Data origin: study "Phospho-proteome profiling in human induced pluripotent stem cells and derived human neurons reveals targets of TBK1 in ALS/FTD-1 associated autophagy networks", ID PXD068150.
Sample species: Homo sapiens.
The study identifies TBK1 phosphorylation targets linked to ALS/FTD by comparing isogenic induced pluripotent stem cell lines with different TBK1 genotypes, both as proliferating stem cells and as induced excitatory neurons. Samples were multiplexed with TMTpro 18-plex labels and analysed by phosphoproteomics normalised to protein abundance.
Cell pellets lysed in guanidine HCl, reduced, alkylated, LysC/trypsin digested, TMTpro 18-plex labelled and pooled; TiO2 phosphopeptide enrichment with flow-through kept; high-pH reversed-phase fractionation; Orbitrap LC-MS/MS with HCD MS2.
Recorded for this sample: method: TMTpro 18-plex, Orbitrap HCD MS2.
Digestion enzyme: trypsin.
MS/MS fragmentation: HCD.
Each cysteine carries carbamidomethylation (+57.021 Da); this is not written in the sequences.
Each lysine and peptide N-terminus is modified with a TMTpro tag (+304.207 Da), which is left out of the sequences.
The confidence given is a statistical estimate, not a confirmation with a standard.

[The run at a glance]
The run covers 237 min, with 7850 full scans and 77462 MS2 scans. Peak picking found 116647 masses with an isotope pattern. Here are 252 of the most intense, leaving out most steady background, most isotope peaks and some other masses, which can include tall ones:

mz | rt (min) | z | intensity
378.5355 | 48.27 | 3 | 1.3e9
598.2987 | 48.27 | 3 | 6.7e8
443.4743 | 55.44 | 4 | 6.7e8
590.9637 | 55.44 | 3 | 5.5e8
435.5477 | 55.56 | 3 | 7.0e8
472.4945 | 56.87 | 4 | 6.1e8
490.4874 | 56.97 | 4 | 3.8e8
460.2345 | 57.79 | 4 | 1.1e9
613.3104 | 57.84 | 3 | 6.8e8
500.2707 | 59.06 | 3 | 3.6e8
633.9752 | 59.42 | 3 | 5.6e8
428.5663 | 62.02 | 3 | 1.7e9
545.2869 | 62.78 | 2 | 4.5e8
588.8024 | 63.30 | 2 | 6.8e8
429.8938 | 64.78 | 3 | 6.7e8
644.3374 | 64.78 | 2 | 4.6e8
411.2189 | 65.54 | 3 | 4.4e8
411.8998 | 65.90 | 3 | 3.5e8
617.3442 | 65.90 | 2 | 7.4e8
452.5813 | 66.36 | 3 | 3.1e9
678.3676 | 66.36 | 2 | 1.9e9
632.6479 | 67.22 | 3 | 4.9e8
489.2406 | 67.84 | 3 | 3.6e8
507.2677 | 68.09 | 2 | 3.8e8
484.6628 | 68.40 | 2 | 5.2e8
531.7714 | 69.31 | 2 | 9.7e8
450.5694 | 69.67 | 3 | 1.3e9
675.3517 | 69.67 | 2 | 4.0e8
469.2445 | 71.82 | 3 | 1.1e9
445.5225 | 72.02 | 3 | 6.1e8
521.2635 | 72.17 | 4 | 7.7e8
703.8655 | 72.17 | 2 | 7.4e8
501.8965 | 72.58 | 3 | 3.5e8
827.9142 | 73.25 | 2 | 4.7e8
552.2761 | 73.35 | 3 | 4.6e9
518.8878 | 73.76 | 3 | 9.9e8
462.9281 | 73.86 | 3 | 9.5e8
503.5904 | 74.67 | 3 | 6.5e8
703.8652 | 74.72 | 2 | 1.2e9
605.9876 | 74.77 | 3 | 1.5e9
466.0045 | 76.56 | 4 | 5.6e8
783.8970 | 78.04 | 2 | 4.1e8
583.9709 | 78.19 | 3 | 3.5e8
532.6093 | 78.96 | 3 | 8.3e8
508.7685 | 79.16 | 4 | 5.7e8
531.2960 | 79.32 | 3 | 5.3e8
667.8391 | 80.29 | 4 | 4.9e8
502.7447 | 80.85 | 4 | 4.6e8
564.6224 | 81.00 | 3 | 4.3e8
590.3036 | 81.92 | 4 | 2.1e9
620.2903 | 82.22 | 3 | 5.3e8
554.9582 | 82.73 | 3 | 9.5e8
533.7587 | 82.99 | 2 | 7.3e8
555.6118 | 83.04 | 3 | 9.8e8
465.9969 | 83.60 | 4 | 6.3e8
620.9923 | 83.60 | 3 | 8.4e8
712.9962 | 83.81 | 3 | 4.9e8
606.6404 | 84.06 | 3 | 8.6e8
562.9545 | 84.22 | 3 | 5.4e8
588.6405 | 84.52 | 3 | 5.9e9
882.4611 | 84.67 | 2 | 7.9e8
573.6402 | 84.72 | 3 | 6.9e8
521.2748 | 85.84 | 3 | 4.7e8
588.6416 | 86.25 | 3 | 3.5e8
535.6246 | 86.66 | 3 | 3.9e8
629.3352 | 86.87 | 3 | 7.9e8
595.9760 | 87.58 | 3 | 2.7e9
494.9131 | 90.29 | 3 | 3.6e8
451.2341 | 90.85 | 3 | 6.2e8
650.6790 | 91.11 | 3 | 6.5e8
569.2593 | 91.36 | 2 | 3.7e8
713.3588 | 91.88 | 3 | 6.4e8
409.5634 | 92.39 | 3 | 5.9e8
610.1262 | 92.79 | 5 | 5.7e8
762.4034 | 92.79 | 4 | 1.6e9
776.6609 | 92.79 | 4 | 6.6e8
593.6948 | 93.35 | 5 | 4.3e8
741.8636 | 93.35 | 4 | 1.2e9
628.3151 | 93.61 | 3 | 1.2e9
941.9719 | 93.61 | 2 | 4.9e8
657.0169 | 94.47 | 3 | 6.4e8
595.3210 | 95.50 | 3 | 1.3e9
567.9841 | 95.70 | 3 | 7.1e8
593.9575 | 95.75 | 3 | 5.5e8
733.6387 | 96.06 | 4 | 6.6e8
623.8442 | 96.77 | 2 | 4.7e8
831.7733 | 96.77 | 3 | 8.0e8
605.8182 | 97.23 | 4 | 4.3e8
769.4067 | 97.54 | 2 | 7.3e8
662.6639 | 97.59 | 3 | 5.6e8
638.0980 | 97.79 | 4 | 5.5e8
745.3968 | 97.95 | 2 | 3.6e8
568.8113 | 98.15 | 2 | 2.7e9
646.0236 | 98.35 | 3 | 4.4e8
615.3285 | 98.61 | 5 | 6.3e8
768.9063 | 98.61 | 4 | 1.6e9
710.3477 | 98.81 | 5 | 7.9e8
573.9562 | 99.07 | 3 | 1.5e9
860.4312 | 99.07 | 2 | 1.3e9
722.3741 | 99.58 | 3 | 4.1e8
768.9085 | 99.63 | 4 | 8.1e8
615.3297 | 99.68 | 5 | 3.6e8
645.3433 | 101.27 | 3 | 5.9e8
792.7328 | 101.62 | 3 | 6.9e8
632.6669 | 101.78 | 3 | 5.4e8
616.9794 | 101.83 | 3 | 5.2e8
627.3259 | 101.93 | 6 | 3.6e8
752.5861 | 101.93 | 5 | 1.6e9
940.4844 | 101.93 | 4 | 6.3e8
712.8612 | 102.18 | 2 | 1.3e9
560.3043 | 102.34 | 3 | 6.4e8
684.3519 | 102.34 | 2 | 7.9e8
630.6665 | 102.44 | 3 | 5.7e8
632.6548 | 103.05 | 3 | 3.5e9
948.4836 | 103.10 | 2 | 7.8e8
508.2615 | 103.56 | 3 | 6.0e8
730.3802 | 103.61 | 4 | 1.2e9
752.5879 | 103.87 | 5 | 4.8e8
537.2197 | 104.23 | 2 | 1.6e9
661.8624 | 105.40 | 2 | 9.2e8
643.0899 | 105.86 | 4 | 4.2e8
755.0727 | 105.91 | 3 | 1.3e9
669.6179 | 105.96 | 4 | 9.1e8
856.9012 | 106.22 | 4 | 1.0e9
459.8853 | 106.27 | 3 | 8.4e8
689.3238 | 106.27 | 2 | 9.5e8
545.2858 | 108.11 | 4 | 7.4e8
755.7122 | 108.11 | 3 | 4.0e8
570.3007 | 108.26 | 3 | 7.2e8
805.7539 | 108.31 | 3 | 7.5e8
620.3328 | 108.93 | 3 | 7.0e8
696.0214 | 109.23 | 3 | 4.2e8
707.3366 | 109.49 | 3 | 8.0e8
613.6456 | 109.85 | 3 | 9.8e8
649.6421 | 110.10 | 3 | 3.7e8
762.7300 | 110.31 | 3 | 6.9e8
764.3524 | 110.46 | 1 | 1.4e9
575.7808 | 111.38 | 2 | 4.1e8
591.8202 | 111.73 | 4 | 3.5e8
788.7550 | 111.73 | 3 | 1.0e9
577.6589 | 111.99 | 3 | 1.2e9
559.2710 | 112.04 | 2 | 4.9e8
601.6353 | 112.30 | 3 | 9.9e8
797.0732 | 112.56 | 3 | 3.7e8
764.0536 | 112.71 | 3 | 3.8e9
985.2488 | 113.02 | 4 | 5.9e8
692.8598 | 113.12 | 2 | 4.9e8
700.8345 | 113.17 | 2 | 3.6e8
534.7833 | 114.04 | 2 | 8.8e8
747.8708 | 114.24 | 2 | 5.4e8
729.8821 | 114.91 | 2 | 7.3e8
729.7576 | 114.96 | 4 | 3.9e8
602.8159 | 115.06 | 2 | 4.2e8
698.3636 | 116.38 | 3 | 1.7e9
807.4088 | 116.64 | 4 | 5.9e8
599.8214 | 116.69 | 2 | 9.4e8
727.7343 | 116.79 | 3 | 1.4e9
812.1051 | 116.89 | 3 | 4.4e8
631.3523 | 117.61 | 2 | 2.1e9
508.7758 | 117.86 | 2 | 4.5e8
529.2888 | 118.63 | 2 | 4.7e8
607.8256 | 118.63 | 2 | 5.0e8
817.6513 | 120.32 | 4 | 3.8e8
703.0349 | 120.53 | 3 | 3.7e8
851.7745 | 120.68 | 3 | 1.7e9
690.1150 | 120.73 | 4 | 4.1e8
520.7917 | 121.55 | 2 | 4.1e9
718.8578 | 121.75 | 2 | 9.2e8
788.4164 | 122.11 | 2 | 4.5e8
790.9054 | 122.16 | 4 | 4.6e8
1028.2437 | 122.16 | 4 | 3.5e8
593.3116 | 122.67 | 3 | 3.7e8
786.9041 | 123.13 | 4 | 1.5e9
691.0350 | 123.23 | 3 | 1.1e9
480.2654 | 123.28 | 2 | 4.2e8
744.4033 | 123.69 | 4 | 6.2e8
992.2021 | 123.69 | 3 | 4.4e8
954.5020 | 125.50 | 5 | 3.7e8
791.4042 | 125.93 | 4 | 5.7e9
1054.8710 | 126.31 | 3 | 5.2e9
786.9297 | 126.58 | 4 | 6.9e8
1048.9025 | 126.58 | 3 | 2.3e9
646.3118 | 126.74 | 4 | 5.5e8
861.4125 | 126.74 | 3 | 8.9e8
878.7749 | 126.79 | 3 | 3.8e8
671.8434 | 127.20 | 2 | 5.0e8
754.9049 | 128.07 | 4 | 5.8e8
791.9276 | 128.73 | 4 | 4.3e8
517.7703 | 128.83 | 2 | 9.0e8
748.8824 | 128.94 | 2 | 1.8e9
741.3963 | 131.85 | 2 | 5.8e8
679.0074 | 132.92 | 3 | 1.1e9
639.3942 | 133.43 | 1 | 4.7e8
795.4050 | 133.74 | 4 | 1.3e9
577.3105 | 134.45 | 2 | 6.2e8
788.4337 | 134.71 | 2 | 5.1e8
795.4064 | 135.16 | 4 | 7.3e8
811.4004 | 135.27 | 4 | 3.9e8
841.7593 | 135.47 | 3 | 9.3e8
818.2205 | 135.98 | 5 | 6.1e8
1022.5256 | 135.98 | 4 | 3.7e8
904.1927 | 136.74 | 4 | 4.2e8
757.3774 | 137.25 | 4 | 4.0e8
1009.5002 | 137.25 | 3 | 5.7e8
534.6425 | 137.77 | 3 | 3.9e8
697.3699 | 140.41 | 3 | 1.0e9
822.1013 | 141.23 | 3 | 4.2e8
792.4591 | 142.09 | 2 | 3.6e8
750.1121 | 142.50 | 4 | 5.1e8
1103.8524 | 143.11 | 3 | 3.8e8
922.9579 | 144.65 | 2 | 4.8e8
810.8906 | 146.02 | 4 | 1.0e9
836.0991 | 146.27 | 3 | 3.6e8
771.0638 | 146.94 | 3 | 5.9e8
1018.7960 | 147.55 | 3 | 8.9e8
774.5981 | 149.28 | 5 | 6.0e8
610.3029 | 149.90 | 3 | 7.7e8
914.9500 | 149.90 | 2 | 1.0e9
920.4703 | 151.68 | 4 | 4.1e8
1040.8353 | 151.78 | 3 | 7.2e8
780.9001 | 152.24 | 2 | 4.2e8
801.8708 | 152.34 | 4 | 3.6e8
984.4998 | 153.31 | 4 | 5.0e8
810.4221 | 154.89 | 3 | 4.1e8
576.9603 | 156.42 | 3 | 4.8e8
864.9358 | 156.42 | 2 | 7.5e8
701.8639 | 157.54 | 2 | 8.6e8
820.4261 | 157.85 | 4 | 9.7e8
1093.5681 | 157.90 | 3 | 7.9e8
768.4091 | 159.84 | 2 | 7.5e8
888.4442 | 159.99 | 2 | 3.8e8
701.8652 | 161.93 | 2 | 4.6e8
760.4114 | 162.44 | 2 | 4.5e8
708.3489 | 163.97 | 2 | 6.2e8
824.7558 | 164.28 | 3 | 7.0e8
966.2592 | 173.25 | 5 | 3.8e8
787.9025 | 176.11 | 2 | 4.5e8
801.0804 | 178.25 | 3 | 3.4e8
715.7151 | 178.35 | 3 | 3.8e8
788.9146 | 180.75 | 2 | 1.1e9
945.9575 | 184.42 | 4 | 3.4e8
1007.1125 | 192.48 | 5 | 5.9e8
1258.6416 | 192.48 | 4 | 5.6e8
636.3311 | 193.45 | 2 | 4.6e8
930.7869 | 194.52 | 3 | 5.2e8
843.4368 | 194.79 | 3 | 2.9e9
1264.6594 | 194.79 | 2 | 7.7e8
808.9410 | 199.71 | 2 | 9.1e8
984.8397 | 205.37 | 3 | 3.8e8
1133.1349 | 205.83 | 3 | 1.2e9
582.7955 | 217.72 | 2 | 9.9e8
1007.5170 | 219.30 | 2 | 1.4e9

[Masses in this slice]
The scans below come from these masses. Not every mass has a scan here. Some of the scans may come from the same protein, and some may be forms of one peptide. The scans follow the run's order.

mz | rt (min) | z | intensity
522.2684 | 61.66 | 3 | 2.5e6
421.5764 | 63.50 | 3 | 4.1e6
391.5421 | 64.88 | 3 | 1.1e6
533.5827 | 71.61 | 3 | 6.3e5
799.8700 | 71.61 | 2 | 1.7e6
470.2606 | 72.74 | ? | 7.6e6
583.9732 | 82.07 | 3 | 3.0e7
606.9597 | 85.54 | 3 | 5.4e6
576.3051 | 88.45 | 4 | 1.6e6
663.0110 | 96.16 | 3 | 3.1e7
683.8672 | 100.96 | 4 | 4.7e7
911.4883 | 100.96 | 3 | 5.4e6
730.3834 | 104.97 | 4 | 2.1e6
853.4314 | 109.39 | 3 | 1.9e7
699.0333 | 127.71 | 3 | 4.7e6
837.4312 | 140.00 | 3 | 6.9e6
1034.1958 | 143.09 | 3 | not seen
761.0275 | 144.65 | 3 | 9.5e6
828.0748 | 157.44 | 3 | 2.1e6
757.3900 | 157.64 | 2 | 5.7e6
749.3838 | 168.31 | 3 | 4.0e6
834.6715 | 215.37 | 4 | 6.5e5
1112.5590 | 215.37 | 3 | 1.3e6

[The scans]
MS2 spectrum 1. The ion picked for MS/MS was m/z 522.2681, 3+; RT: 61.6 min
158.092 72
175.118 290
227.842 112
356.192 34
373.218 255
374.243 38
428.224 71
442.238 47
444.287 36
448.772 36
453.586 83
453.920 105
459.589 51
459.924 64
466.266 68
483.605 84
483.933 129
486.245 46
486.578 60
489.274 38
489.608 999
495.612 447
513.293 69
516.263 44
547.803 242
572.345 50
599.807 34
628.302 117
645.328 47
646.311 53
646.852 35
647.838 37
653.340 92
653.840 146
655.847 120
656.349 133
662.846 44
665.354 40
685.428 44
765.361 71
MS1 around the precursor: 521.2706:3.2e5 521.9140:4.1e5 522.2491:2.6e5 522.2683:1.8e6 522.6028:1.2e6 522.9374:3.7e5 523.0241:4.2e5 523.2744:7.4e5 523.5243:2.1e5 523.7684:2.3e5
Ranking: {"RQLHGES(ph)PTR": 0.99}
Ions assigned: 175.118 is y1 +R, 373.218 is y3 +PT, 448.772 is b5++, 513.293 is b6++ +E, 158.092 is y1-NH3, 356.192 is y3-NH3, 442.238 is y4-H3PO4, 628.302 is y6-H3PO4, 765.361 is y7-H3PO4, 572.345 is b2-NH3, 685.428 is b3-NH3, 547.803 is b7-H3PO4++, 646.852 is b9-H3PO4++, 489.608 is precursor-H3PO4+++, 516.263 is precursor-H2O+++

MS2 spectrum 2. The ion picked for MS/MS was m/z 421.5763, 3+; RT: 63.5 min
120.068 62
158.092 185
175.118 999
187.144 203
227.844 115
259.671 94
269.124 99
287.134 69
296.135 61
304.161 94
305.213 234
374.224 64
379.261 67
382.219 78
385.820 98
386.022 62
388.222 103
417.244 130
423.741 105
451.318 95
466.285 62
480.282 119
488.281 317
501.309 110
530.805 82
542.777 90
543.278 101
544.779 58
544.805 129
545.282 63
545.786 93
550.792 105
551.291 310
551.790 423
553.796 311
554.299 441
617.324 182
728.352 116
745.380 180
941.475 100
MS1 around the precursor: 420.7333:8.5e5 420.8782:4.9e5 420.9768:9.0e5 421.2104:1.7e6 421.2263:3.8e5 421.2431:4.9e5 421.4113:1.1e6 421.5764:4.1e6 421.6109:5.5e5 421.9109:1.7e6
Ranking: {"GRQEALER": 0.99}
Ions assigned: 175.118 is y1 +R, 304.161 is y2 +E, 417.244 is y3 +L, 488.281 is y4 +A, 617.324 is y5 +E, 745.380 is y6 +Q, 259.671 is b2++ +GR, 388.222 is b4++ +QE, 423.741 is b5++ +A, 480.282 is b6++ +L, 544.805 is b7++ +E, 158.092 is y1-NH3, 287.134 is y2-NH3, 728.352 is y6-NH3, 501.309 is b2-NH3, 305.213 is whole tag

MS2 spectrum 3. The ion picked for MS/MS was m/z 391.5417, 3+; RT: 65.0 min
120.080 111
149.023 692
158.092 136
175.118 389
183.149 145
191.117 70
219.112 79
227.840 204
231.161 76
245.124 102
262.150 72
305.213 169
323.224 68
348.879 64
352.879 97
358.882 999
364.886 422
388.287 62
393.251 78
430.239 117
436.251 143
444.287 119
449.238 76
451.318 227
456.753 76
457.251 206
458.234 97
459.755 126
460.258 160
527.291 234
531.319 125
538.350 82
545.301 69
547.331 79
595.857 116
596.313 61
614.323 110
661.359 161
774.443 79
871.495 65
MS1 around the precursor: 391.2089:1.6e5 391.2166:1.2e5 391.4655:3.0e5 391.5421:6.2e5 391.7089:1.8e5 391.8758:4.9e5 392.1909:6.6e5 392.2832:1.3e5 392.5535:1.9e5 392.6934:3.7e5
Ranking: {"RSPS(ph)VSR": 0.70, "RS(ph)PSVSR": 0.25}
Positional isomers that this scan does not fully resolve.
Ions assigned (top candidate): 175.118 is y1 +R, 262.150 is y2 +S, 231.161 is b1++ +R, 158.092 is y1-NH3, 245.124 is y2-NH3, 430.239 is y4-H3PO4, 527.291 is y5-H3PO4, 614.323 is y6-H3PO4, 531.319 is b2-NH3, 358.882 is precursor-H3PO4+++, 305.213 is whole tag

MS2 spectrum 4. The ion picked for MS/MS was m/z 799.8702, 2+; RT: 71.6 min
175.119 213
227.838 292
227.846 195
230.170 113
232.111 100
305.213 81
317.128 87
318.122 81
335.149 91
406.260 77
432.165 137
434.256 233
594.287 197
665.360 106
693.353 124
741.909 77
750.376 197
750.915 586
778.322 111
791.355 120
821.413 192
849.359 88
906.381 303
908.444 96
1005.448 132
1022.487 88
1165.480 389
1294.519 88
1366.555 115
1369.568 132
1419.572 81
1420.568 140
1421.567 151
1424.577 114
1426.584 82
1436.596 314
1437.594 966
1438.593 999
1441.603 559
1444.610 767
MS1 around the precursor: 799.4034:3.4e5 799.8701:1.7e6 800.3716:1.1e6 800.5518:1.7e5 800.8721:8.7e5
Ranking: {"ECVGASNQNCR": 0.99}
Ions assigned: 175.119 is y1 +R, 335.149 is y2 +C, 778.322 is y6, 849.359 is y7 +A, 906.381 is y8 +G, 1005.448 is y9 +V, 1165.480 is y10 +C, 434.256 is b1 +E, 594.287 is b2 +C, 693.353 is b3 +V, 750.376 is b4 +G, 821.413 is b5 +A, 908.444 is b6 +S, 1022.487 is b7 +N, 318.122 is y2-NH3, 432.165 is y3-NH3, 406.260 is a1, 665.360 is a3, 791.355 is precursor-NH3++, 317.128 is int. CVG, 305.213 is whole tag

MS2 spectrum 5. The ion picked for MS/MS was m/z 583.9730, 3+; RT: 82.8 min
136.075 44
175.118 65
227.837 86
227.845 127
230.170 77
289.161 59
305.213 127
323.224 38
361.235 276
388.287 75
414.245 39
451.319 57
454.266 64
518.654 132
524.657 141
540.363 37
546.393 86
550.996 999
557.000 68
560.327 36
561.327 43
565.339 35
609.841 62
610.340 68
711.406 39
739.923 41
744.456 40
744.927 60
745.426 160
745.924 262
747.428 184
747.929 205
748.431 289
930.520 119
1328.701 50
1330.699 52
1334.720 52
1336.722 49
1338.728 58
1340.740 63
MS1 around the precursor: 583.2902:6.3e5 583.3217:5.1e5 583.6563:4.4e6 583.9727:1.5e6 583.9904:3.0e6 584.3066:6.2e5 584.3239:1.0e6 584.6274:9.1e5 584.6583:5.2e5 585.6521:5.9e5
Ranking: {"S(ph)RS(ph)PGRPPK": 0.25, "something else": 0.75}
Ions assigned: 451.319 is y1 +K, 305.213 is whole tag

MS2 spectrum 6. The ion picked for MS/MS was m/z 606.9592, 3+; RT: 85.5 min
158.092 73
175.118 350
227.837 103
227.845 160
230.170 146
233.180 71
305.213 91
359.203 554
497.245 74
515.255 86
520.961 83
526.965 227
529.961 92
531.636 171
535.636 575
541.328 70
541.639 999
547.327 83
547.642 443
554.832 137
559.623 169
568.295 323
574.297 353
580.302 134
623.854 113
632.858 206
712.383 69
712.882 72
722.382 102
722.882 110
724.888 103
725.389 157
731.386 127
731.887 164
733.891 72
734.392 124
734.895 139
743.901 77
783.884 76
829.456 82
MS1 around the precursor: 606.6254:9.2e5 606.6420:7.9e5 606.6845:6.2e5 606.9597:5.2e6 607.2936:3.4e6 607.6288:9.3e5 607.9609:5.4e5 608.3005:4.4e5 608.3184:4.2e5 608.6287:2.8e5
Ranking: {"KGGSTS(ph)SS(ph)PSR": 0.40, "KGGS(ph)TSSS(ph)PSR": 0.20, "KGGST(ph)SSS(ph)PSR": 0.15, "KGGSTS(ph)S(ph)SPSR": 0.05, "something else": 0.20}
Positional isomers that this scan does not fully resolve.
Ions assigned (top candidate): 175.118 is y1 +R, 359.203 is y3 +PS, 158.092 is y1-NH3, 515.255 is y5-H3PO4, 554.832 is b6-H3PO4++, 574.297 is precursor-H3PO4+++, 305.213 is whole tag

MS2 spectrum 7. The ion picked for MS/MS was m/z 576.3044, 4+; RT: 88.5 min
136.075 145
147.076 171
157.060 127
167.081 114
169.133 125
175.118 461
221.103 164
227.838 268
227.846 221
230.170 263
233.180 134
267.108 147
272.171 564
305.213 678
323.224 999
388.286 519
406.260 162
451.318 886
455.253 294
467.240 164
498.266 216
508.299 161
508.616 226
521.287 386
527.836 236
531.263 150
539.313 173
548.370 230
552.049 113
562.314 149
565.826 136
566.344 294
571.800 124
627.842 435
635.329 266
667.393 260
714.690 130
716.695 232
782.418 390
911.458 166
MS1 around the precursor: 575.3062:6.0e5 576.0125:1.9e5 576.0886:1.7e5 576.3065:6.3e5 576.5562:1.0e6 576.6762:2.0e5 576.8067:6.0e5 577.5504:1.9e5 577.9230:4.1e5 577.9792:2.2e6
Ranking: no peptide assigned

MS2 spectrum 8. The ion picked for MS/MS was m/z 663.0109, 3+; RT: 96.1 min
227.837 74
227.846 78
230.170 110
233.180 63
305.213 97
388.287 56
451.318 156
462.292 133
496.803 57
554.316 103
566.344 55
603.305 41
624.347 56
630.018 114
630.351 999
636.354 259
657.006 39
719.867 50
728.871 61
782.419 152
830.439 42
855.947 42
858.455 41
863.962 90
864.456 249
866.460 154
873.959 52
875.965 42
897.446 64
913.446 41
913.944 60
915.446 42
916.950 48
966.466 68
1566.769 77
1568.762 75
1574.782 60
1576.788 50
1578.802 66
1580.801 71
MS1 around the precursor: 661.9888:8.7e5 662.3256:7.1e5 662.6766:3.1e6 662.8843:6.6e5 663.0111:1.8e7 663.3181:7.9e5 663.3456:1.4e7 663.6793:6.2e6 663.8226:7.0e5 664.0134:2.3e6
Ranking: {"KADS(ph)DSEDK": 0.99}
Ions assigned: 451.318 is y1 +K, 566.344 is y2 +D, 782.419 is y4 +SE, 897.446 is y5 +D, 462.292 is b3++ +KAD, 603.305 is b5++ +S(ph)D, 966.466 is y6-H3PO4, 496.803 is b4-H3PO4++, 554.316 is b5-H3PO4++, 719.867 is b8-H3PO4++, 630.351 is precursor-H3PO4+++, 657.006 is precursor-H2O+++, 305.213 is whole tag

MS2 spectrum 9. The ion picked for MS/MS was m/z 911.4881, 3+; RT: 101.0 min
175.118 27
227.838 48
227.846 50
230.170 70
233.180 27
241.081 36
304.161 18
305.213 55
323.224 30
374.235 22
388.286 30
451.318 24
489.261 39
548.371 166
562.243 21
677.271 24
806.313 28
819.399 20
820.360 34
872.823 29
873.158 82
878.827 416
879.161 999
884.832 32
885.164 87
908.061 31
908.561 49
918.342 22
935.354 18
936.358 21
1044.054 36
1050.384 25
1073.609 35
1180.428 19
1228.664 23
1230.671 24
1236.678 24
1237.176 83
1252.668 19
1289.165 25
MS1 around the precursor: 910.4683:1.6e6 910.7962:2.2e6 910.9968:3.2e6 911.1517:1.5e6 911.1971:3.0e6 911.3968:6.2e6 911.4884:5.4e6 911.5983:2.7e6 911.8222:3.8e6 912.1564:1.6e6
Ranking: {"S(ph)DSEDKGEESKPK": 0.85, "something else": 0.15}
Ions assigned: 451.318 is y1 +K, 548.371 is y2 +P, 908.061 is y8++, 1073.609 is y11++ +SED, 918.342 is b5, 489.261 is b2-H3PO4, 820.360 is b5-H3PO4, 1252.668 is b6-H3PO4, 1044.054 is b11-H3PO4++, 878.827 is precursor-H3PO4+++, 305.213 is whole tag, 879.161 is precursor-H3PO4+++ 13C, 908.561 is y8++ 13C

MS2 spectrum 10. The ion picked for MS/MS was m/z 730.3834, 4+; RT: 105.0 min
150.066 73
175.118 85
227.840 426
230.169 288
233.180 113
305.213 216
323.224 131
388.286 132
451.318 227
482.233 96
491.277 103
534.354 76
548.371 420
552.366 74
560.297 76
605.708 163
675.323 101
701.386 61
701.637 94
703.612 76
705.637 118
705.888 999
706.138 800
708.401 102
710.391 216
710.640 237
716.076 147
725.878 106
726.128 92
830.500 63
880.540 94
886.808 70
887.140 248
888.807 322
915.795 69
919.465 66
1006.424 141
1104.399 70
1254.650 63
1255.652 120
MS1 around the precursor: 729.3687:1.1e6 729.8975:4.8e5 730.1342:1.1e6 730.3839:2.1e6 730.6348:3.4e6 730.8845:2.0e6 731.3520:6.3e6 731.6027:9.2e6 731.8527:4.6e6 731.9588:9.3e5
Relative to scan 9, the neutral mass is about 186.06 Da heavier. Recurring here: that scan's y1 and y2. Moved by the same mass: scan 9's b5 to 1104.399 (b7 here).
Ranking: {"ADS(ph)DSEDKGEESKPK": 0.85, "ADSDS(ph)EDKGEESKPK": 0.10}
Positional isomers that this scan does not fully resolve.
Ions assigned (top candidate): 451.318 is y1 +K, 548.371 is y2 +P, 534.354 is y4++ +SK, 605.708 is y8+++, 716.076 is y11+++ +SED, 491.277 is b2 +AD, 1104.399 is b7, 560.297 is b3-H3PO4, 675.323 is b4-H3PO4, 1006.424 is b7-H3PO4, 705.888 is precursor-H3PO4++++, 725.878 is precursor-H2O++++, 726.128 is precursor-NH3++++, 305.213 is whole tag, 706.138 is precursor-H3PO4++++ 13C

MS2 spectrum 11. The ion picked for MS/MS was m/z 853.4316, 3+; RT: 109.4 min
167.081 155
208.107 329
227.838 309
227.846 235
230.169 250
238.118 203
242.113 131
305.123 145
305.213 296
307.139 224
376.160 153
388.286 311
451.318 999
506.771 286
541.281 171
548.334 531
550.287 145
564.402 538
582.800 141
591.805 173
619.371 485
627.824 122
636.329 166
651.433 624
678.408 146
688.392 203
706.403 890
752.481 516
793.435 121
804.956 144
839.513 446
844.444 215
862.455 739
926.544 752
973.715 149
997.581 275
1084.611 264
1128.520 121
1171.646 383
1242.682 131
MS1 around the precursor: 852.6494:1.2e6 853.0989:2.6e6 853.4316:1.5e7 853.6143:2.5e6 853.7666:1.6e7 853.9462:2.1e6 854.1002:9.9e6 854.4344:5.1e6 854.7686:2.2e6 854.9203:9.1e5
Ranking: unassigned

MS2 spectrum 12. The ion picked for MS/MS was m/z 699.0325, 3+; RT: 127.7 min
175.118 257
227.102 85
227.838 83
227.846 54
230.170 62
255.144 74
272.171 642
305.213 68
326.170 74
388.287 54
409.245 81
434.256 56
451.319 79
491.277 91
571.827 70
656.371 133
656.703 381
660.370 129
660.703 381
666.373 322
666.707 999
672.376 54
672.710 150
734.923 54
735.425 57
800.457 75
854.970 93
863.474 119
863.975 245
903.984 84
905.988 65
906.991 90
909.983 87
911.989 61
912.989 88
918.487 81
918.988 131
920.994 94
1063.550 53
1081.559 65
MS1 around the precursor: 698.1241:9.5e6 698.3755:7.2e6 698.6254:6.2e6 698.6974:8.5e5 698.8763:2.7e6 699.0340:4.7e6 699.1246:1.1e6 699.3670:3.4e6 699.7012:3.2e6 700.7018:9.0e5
Ranking: {"GEIGRVPEVVQTSS(ph)PR": 0.80, "something else": 0.20}
Ions assigned: 175.118 is y1 +R, 272.171 is y2 +P, 491.277 is b2 +GE, 409.245 is b5++ +IGR, 571.827 is b8++ +VPE, 734.923 is b11++ +VVQ, 255.144 is y2-NH3, 1081.559 is y10-H3PO4, 800.457 is b5-NH3, 863.474 is b14-H3PO4++, 666.373 is precursor-H3PO4+++, 326.170 is int. VPE, 305.213 is whole tag, 735.425 is b11++ 13C, 863.975 is b14-H3PO4++ 13C

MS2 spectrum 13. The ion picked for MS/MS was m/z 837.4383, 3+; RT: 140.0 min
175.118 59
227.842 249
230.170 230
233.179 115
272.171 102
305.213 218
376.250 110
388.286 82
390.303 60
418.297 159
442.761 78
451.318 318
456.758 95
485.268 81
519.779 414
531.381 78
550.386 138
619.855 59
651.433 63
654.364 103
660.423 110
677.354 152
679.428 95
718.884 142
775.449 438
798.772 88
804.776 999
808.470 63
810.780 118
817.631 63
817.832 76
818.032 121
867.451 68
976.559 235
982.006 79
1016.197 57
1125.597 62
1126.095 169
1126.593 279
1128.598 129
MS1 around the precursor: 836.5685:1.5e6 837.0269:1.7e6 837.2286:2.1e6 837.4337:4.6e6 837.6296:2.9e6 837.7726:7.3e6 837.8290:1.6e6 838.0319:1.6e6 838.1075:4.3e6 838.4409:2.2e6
Ranking: {"AWDKES(ph)EPAEEVK": 0.99}
Ions assigned: 451.318 is y1 +K, 550.386 is y2 +V, 679.428 is y3 +E, 808.470 is y4 +E, 976.559 is y6 +PA, 376.250 is b1 +A, 677.354 is b3 +WD, 619.855 is b5++ +KE, 654.364 is b6-H3PO4++, 718.884 is b7-H3PO4++, 867.451 is b10-H3PO4++, 804.776 is precursor-H3PO4+++, 305.213 is whole tag

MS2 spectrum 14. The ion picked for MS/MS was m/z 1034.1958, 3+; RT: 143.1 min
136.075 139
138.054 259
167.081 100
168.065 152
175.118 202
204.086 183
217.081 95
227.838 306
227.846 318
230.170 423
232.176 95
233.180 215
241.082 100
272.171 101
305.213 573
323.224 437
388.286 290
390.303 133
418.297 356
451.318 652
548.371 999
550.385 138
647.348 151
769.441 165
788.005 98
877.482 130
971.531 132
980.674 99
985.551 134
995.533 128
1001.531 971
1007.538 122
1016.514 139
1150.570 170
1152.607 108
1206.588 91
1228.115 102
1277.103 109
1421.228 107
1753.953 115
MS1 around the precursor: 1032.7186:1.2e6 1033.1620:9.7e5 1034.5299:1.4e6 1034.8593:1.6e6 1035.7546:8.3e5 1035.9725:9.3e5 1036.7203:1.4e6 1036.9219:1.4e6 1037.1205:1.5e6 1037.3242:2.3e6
Ranking: {"LCS(ph)SSDTLVSEGEENQKPK": 0.60, "LCSSS(ph)DTLVSEGEENQKPK": 0.15, "LCSS(ph)SDTLVSEGEENQKPK": 0.10, "something else": 0.15}
Positional isomers that this scan does not fully resolve.
Ions assigned (top candidate): 451.318 is y1 +K, 548.371 is y2 +P, 980.674 is y3 +K, 769.441 is y8++, 1753.953 is y10 +SE, 877.482 is y10++, 418.297 is b1 +L, 1277.103 is b17++, 647.348 is b3-H3PO4, 1150.570 is b8-H3PO4, 1228.115 is b17-H3PO4++, 390.303 is a1, 1001.531 is precursor-H3PO4+++, 217.081 is int. DT, 305.213 is whole tag

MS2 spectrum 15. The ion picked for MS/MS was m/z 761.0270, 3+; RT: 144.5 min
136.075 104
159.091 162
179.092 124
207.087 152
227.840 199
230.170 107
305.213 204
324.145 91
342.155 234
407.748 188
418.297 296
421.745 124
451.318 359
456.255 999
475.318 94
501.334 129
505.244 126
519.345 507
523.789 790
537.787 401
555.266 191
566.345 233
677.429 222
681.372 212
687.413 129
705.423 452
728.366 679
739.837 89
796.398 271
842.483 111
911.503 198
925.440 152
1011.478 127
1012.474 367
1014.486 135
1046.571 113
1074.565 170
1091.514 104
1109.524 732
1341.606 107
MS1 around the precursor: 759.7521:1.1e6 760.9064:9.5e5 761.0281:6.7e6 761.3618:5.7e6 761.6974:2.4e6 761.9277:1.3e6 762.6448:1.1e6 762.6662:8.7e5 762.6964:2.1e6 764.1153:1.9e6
Ranking: {"LTWHS(ph)YPSEDDDK": 0.99}
Ions assigned: 451.318 is y1 +K, 566.345 is y2 +D, 681.372 is y3 +D, 796.398 is y4 +D, 925.440 is y5 +E, 1012.474 is y6 +S, 1109.524 is y7 +P, 555.266 is y7++, 418.297 is b1 +L, 519.345 is b2 +T, 705.423 is b3 +W, 842.483 is b4 +H, 421.745 is b4++, 505.244 is b5++ +S(ph), 1091.514 is y7-H2O, 1341.606 is y9-H3PO4, 739.837 is y10-H3PO4++, 501.334 is b2-H2O, 687.413 is b3-H2O, 911.503 is b5-H3PO4, 456.255 is b5-H3PO4++, 1074.565 is b6-H3PO4, 537.787 is b6-H3PO4++, 677.429 is a3, 728.366 is precursor-H3PO4+++, 324.145 is int. WH, 136.075 is Imm-Y, 159.091 is Imm-W, 305.213 is whole tag

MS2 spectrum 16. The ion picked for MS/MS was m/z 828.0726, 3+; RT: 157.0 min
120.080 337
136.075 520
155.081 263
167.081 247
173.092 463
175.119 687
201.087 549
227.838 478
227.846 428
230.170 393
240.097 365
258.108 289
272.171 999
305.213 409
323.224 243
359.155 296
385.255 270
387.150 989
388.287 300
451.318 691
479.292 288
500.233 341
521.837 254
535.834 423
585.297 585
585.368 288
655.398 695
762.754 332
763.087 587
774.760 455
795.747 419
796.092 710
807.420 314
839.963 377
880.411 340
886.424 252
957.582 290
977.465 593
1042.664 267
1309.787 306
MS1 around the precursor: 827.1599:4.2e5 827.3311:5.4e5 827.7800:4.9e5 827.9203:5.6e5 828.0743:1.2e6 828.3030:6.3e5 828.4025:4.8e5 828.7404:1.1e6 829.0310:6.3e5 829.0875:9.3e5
Ranking: {"RASLPAGLVGT(ph)PPES(ph)PSEPR": 0.90}
Ions assigned: 175.119 is y1 +R, 272.171 is y2 +P, 585.297 is y5 +PSE, 957.582 is b7, 479.292 is b7++, 535.834 is b8++ +L, 585.368 is b9++ +V, 880.411 is y8-H3PO4, 977.465 is y9-H3PO4, 1309.787 is b11-H3PO4, 655.398 is b11-H3PO4++, 305.213 is whole tag

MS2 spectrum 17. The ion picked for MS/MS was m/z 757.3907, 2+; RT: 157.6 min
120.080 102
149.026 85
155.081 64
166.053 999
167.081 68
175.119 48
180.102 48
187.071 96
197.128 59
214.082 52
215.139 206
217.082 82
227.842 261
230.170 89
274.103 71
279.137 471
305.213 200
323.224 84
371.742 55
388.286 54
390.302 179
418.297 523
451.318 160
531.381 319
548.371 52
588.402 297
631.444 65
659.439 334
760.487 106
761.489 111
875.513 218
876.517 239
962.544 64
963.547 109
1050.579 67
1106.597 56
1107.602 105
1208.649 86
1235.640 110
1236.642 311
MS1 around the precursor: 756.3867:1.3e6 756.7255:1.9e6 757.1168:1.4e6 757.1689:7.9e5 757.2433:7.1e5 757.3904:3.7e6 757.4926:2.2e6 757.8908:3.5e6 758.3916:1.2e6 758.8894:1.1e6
Ranking: {"IIGATDSSGELM(ox)": 0.99}
Ions assigned: 166.053 is y1 +M(ox), 279.137 is y2 +L, 418.297 is b1 +I, 531.381 is b2 +I, 588.402 is b3 +G, 659.439 is b4 +A, 760.487 is b5 +T, 875.513 is b6 +D, 962.544 is b7 +S, 1106.597 is b9 +SG, 1235.640 is b10 +E, 215.139 is y2-CH4SO, 390.302 is a1, 631.444 is a4, 187.071 is int. GE, 217.082 is int. TD, 274.103 is int. SGE, 305.213 is whole tag, 876.517 is b6 13C

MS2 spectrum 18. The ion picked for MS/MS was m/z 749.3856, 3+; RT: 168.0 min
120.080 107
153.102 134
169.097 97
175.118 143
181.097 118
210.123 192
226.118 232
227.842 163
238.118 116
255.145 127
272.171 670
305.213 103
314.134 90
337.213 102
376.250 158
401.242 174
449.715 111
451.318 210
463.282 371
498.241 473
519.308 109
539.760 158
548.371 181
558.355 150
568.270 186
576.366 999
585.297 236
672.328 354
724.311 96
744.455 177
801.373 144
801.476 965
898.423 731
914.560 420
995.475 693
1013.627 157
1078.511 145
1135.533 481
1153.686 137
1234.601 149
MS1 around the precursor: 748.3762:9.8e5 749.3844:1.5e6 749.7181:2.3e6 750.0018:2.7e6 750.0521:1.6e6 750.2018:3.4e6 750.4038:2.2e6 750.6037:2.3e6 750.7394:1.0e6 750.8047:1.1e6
Compared with scan 16, the neutral mass is about 236.06 Da lighter. Shared peaks include scan 16's y1, y2 and y5.
Ranking: {"ASLPAGLVGT(ph)PPESPSEPR": 0.99}
Ions assigned: 175.118 is y1 +R, 272.171 is y2 +P, 585.297 is y5 +PSE, 672.328 is y6 +S, 801.373 is y7 +E, 898.423 is y8 +P, 449.715 is y8++, 995.475 is y9 +P, 498.241 is y9++, 376.250 is b1 +A, 463.282 is b2 +S, 576.366 is b3 +L, 744.455 is b5 +PA, 801.476 is b6 +G, 914.560 is b7 +L, 1013.627 is b8 +V, 255.145 is y2-NH3, 568.270 is y5-NH3, 1078.511 is y10-H3PO4, 539.760 is y10-H3PO4++, 1135.533 is y11-H3PO4, 1234.601 is y12-H3PO4, 558.355 is b3-H2O, 1153.686 is b10-H3PO4, 548.371 is a3, 169.097 is int. PA, 226.118 is int. PAG, 314.134 is int. PES, 305.213 is whole tag

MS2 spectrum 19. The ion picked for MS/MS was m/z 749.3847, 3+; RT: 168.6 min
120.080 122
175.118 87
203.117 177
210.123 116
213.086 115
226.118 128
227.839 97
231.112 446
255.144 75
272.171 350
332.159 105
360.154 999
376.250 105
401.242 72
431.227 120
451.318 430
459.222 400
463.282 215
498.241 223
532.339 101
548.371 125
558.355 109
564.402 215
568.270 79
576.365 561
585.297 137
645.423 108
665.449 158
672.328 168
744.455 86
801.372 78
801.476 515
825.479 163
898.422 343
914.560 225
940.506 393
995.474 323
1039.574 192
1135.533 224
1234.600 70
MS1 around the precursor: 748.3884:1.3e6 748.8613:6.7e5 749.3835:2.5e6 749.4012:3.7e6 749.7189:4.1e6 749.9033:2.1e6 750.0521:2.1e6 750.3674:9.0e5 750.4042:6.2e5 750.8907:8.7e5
Same precursor as scan 18. Recurring here: that scan's y1, y2, y5, y6, y7, y8, y9 and y9++.
Ranking: {"ASLPAGLVGT(ph)PPESPSEPR": 0.99}
Ions assigned: 175.118 is y1 +R, 272.171 is y2 +P, 585.297 is y5 +PSE, 672.328 is y6 +S, 801.372 is y7 +E, 898.422 is y8 +P, 995.474 is y9 +P, 498.241 is y9++, 376.250 is b1 +A, 463.282 is b2 +S, 576.365 is b3 +L, 744.455 is b5 +PA, 801.476 is b6 +G, 914.560 is b7 +L, 255.144 is y2-NH3, 568.270 is y5-NH3, 1135.533 is y11-H3PO4, 1234.600 is y12-H3PO4, 558.355 is b3-H2O, 548.371 is a3, 226.118 is int. PAG

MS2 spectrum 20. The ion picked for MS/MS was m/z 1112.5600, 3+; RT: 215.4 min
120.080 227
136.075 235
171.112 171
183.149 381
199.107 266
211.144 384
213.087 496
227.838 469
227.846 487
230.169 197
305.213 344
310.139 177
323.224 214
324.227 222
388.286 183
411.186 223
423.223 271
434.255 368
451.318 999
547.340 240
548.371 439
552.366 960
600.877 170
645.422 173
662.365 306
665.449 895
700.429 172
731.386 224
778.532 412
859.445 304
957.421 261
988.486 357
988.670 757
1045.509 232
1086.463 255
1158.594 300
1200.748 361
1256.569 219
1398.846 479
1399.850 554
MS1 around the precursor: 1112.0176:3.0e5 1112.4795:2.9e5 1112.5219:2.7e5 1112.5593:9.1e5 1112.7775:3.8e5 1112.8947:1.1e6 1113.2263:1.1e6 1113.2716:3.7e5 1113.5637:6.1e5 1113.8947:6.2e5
Ranking: {"ELDS(ph)GAEGLM(ox)EQNYPTPDPLLLTK": 0.99}
Ions assigned: 451.318 is y1 +K, 552.366 is y2 +T, 665.449 is y3 +L, 778.532 is y4 +L, 988.670 is y6 +PL, 1200.748 is y8 +PD, 600.877 is y8++, 1398.846 is y10 +PT, 434.255 is b1 +E, 547.340 is b2 +L, 662.365 is b3 +D, 957.421 is b6 +S(ph)GA, 1086.463 is b7 +E, 1256.569 is b9 +GL, 731.386 is b4-H3PO4, 859.445 is b6-H3PO4, 988.486 is b7-H3PO4, 1045.509 is b8-H3PO4, 1158.594 is b9-H3PO4, 171.112 is int. GL, 183.149 is int. PL-CO, 199.107 is int. PT, 211.144 is int. PL, 213.087 is int. PD, 310.139 is int. PDP, 324.227 is int. PLL, 411.186 is int. PTPD, 423.223 is int. PDPL, 136.075 is Imm-Y, 305.213 is whole tag, 1399.850 is y10 13C

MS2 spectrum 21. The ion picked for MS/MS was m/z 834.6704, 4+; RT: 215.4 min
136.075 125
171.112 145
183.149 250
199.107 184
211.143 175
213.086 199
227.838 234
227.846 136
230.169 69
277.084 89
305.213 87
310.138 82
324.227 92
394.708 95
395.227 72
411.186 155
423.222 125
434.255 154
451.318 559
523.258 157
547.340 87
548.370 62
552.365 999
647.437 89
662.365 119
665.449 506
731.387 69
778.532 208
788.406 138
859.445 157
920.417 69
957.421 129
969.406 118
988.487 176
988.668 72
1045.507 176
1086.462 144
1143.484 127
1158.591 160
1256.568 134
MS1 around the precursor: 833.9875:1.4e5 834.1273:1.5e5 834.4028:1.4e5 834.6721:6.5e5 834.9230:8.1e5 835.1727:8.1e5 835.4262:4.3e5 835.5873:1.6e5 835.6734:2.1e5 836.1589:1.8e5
The same neutral mass as scan 20, in a different charge state and at about the same time. Recurring here: that scan's b6, b7, b9, y1, y2, y3, y4 and y6.
Ranking: {"ELDS(ph)GAEGLM(ox)EQNYPTPDPLLLTK": 0.99}
Ions assigned: 451.318 is y1 +K, 552.365 is y2 +T, 665.449 is y3 +L, 778.532 is y4 +L, 988.668 is y6 +PL, 434.255 is b1 +E, 547.340 is b2 +L, 662.365 is b3 +D, 957.421 is b6 +S(ph)GA, 1086.462 is b7 +E, 1143.484 is b8 +G, 1256.568 is b9 +L, 647.437 is y3-H2O, 731.387 is b4-H3PO4, 788.406 is b5-H3PO4, 859.445 is b6-H3PO4, 988.487 is b7-H3PO4, 1045.507 is b8-H3PO4, 1158.591 is b9-H3PO4, 171.112 is int. GL, 183.149 is int. PL-CO, 199.107 is int. PT, 211.143 is int. PL, 213.086 is int. PD, 277.084 is int. M(ox)E, 310.138 is int. PDP, 324.227 is int. PLL, 411.186 is int. PTPD, 423.222 is int. PDPL, 136.075 is Imm-Y, 305.213 is whole tag

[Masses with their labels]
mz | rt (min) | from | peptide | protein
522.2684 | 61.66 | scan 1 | RQLHGES(ph)PTR | RIMS2
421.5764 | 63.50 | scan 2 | GRQEALER | POLA1
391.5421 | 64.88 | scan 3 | RSPS(ph)VSR (site uncertain) | RIMS2
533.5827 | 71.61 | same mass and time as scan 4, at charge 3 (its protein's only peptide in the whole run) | ECVGASNQNCR | SLC33A1 (rests on one peptide)
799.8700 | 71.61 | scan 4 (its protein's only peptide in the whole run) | ECVGASNQNCR | SLC33A1 (rests on one peptide)
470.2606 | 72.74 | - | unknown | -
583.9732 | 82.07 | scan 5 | S(ph)RS(ph)PGRPPK (only a guess) | LBR, if the peptide is right
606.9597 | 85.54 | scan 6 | KGGSTS(ph)SS(ph)PSR (site uncertain) | LBR
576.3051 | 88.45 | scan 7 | unknown | -
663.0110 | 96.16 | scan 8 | KADS(ph)DSEDK | CBX1
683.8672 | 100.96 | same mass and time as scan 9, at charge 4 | S(ph)DSEDKGEESKPK | CBX1
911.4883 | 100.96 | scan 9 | S(ph)DSEDKGEESKPK | CBX1
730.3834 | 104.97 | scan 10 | ADS(ph)DSEDKGEESKPK (site uncertain) | CBX1
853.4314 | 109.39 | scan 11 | unknown | -
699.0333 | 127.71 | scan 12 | GEIGRVPEVVQTSS(ph)PR (uncertain) | PALM3, if the peptide is right
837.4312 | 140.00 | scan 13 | AWDKES(ph)EPAEEVK | POLA1
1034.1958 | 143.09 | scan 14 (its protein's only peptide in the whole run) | LCS(ph)SSDTLVSEGEENQKPK (site uncertain) | FAM83B (rests on one peptide)
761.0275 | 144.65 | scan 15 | LTWHS(ph)YPSEDDDK | CBX1
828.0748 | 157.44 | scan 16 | RASLPAGLVGT(ph)PPES(ph)PSEPR | PALM3
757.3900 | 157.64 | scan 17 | IIGATDSSGELM(ox) | CBX1 (or a close relative)
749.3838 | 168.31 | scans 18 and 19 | ASLPAGLVGT(ph)PPESPSEPR | PALM3
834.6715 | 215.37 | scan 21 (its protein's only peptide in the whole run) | ELDS(ph)GAEGLM(ox)EQNYPTPDPLLLTK | FHIP1A (rests on one peptide)
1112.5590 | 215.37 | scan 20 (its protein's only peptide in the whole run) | ELDS(ph)GAEGLM(ox)EQNYPTPDPLLLTK | FHIP1A (rests on one peptide)

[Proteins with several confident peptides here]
- Scans 1 and 3: 2 peptides of Regulating synaptic membrane exocytosis protein 2 (RIMS2, Q9UQ26). These scans cover residues 266-272 and 950-959 of its 1411 residues.
- Scans 2 and 13: 2 peptides of DNA polymerase alpha catalytic subunit (POLA1, P09884). These scans cover residues 30-37 and 272-284 of its 1462 residues.
- Scans 8, 9, 10, 15 and 17: 5 peptides of Chromobox protein homolog 1 (CBX1, P83916). These scans cover residues 86-101, 122-133 and 168-180 of its 185 residues. 1 of the peptides could also come from a close relative.
- Scans 16, 18 and 19: 2 peptides of Paralemmin-3 (PALM3, A6NDB9). These scans cover residues 141-160 of its 673 residues. Scan 12 may belong here too.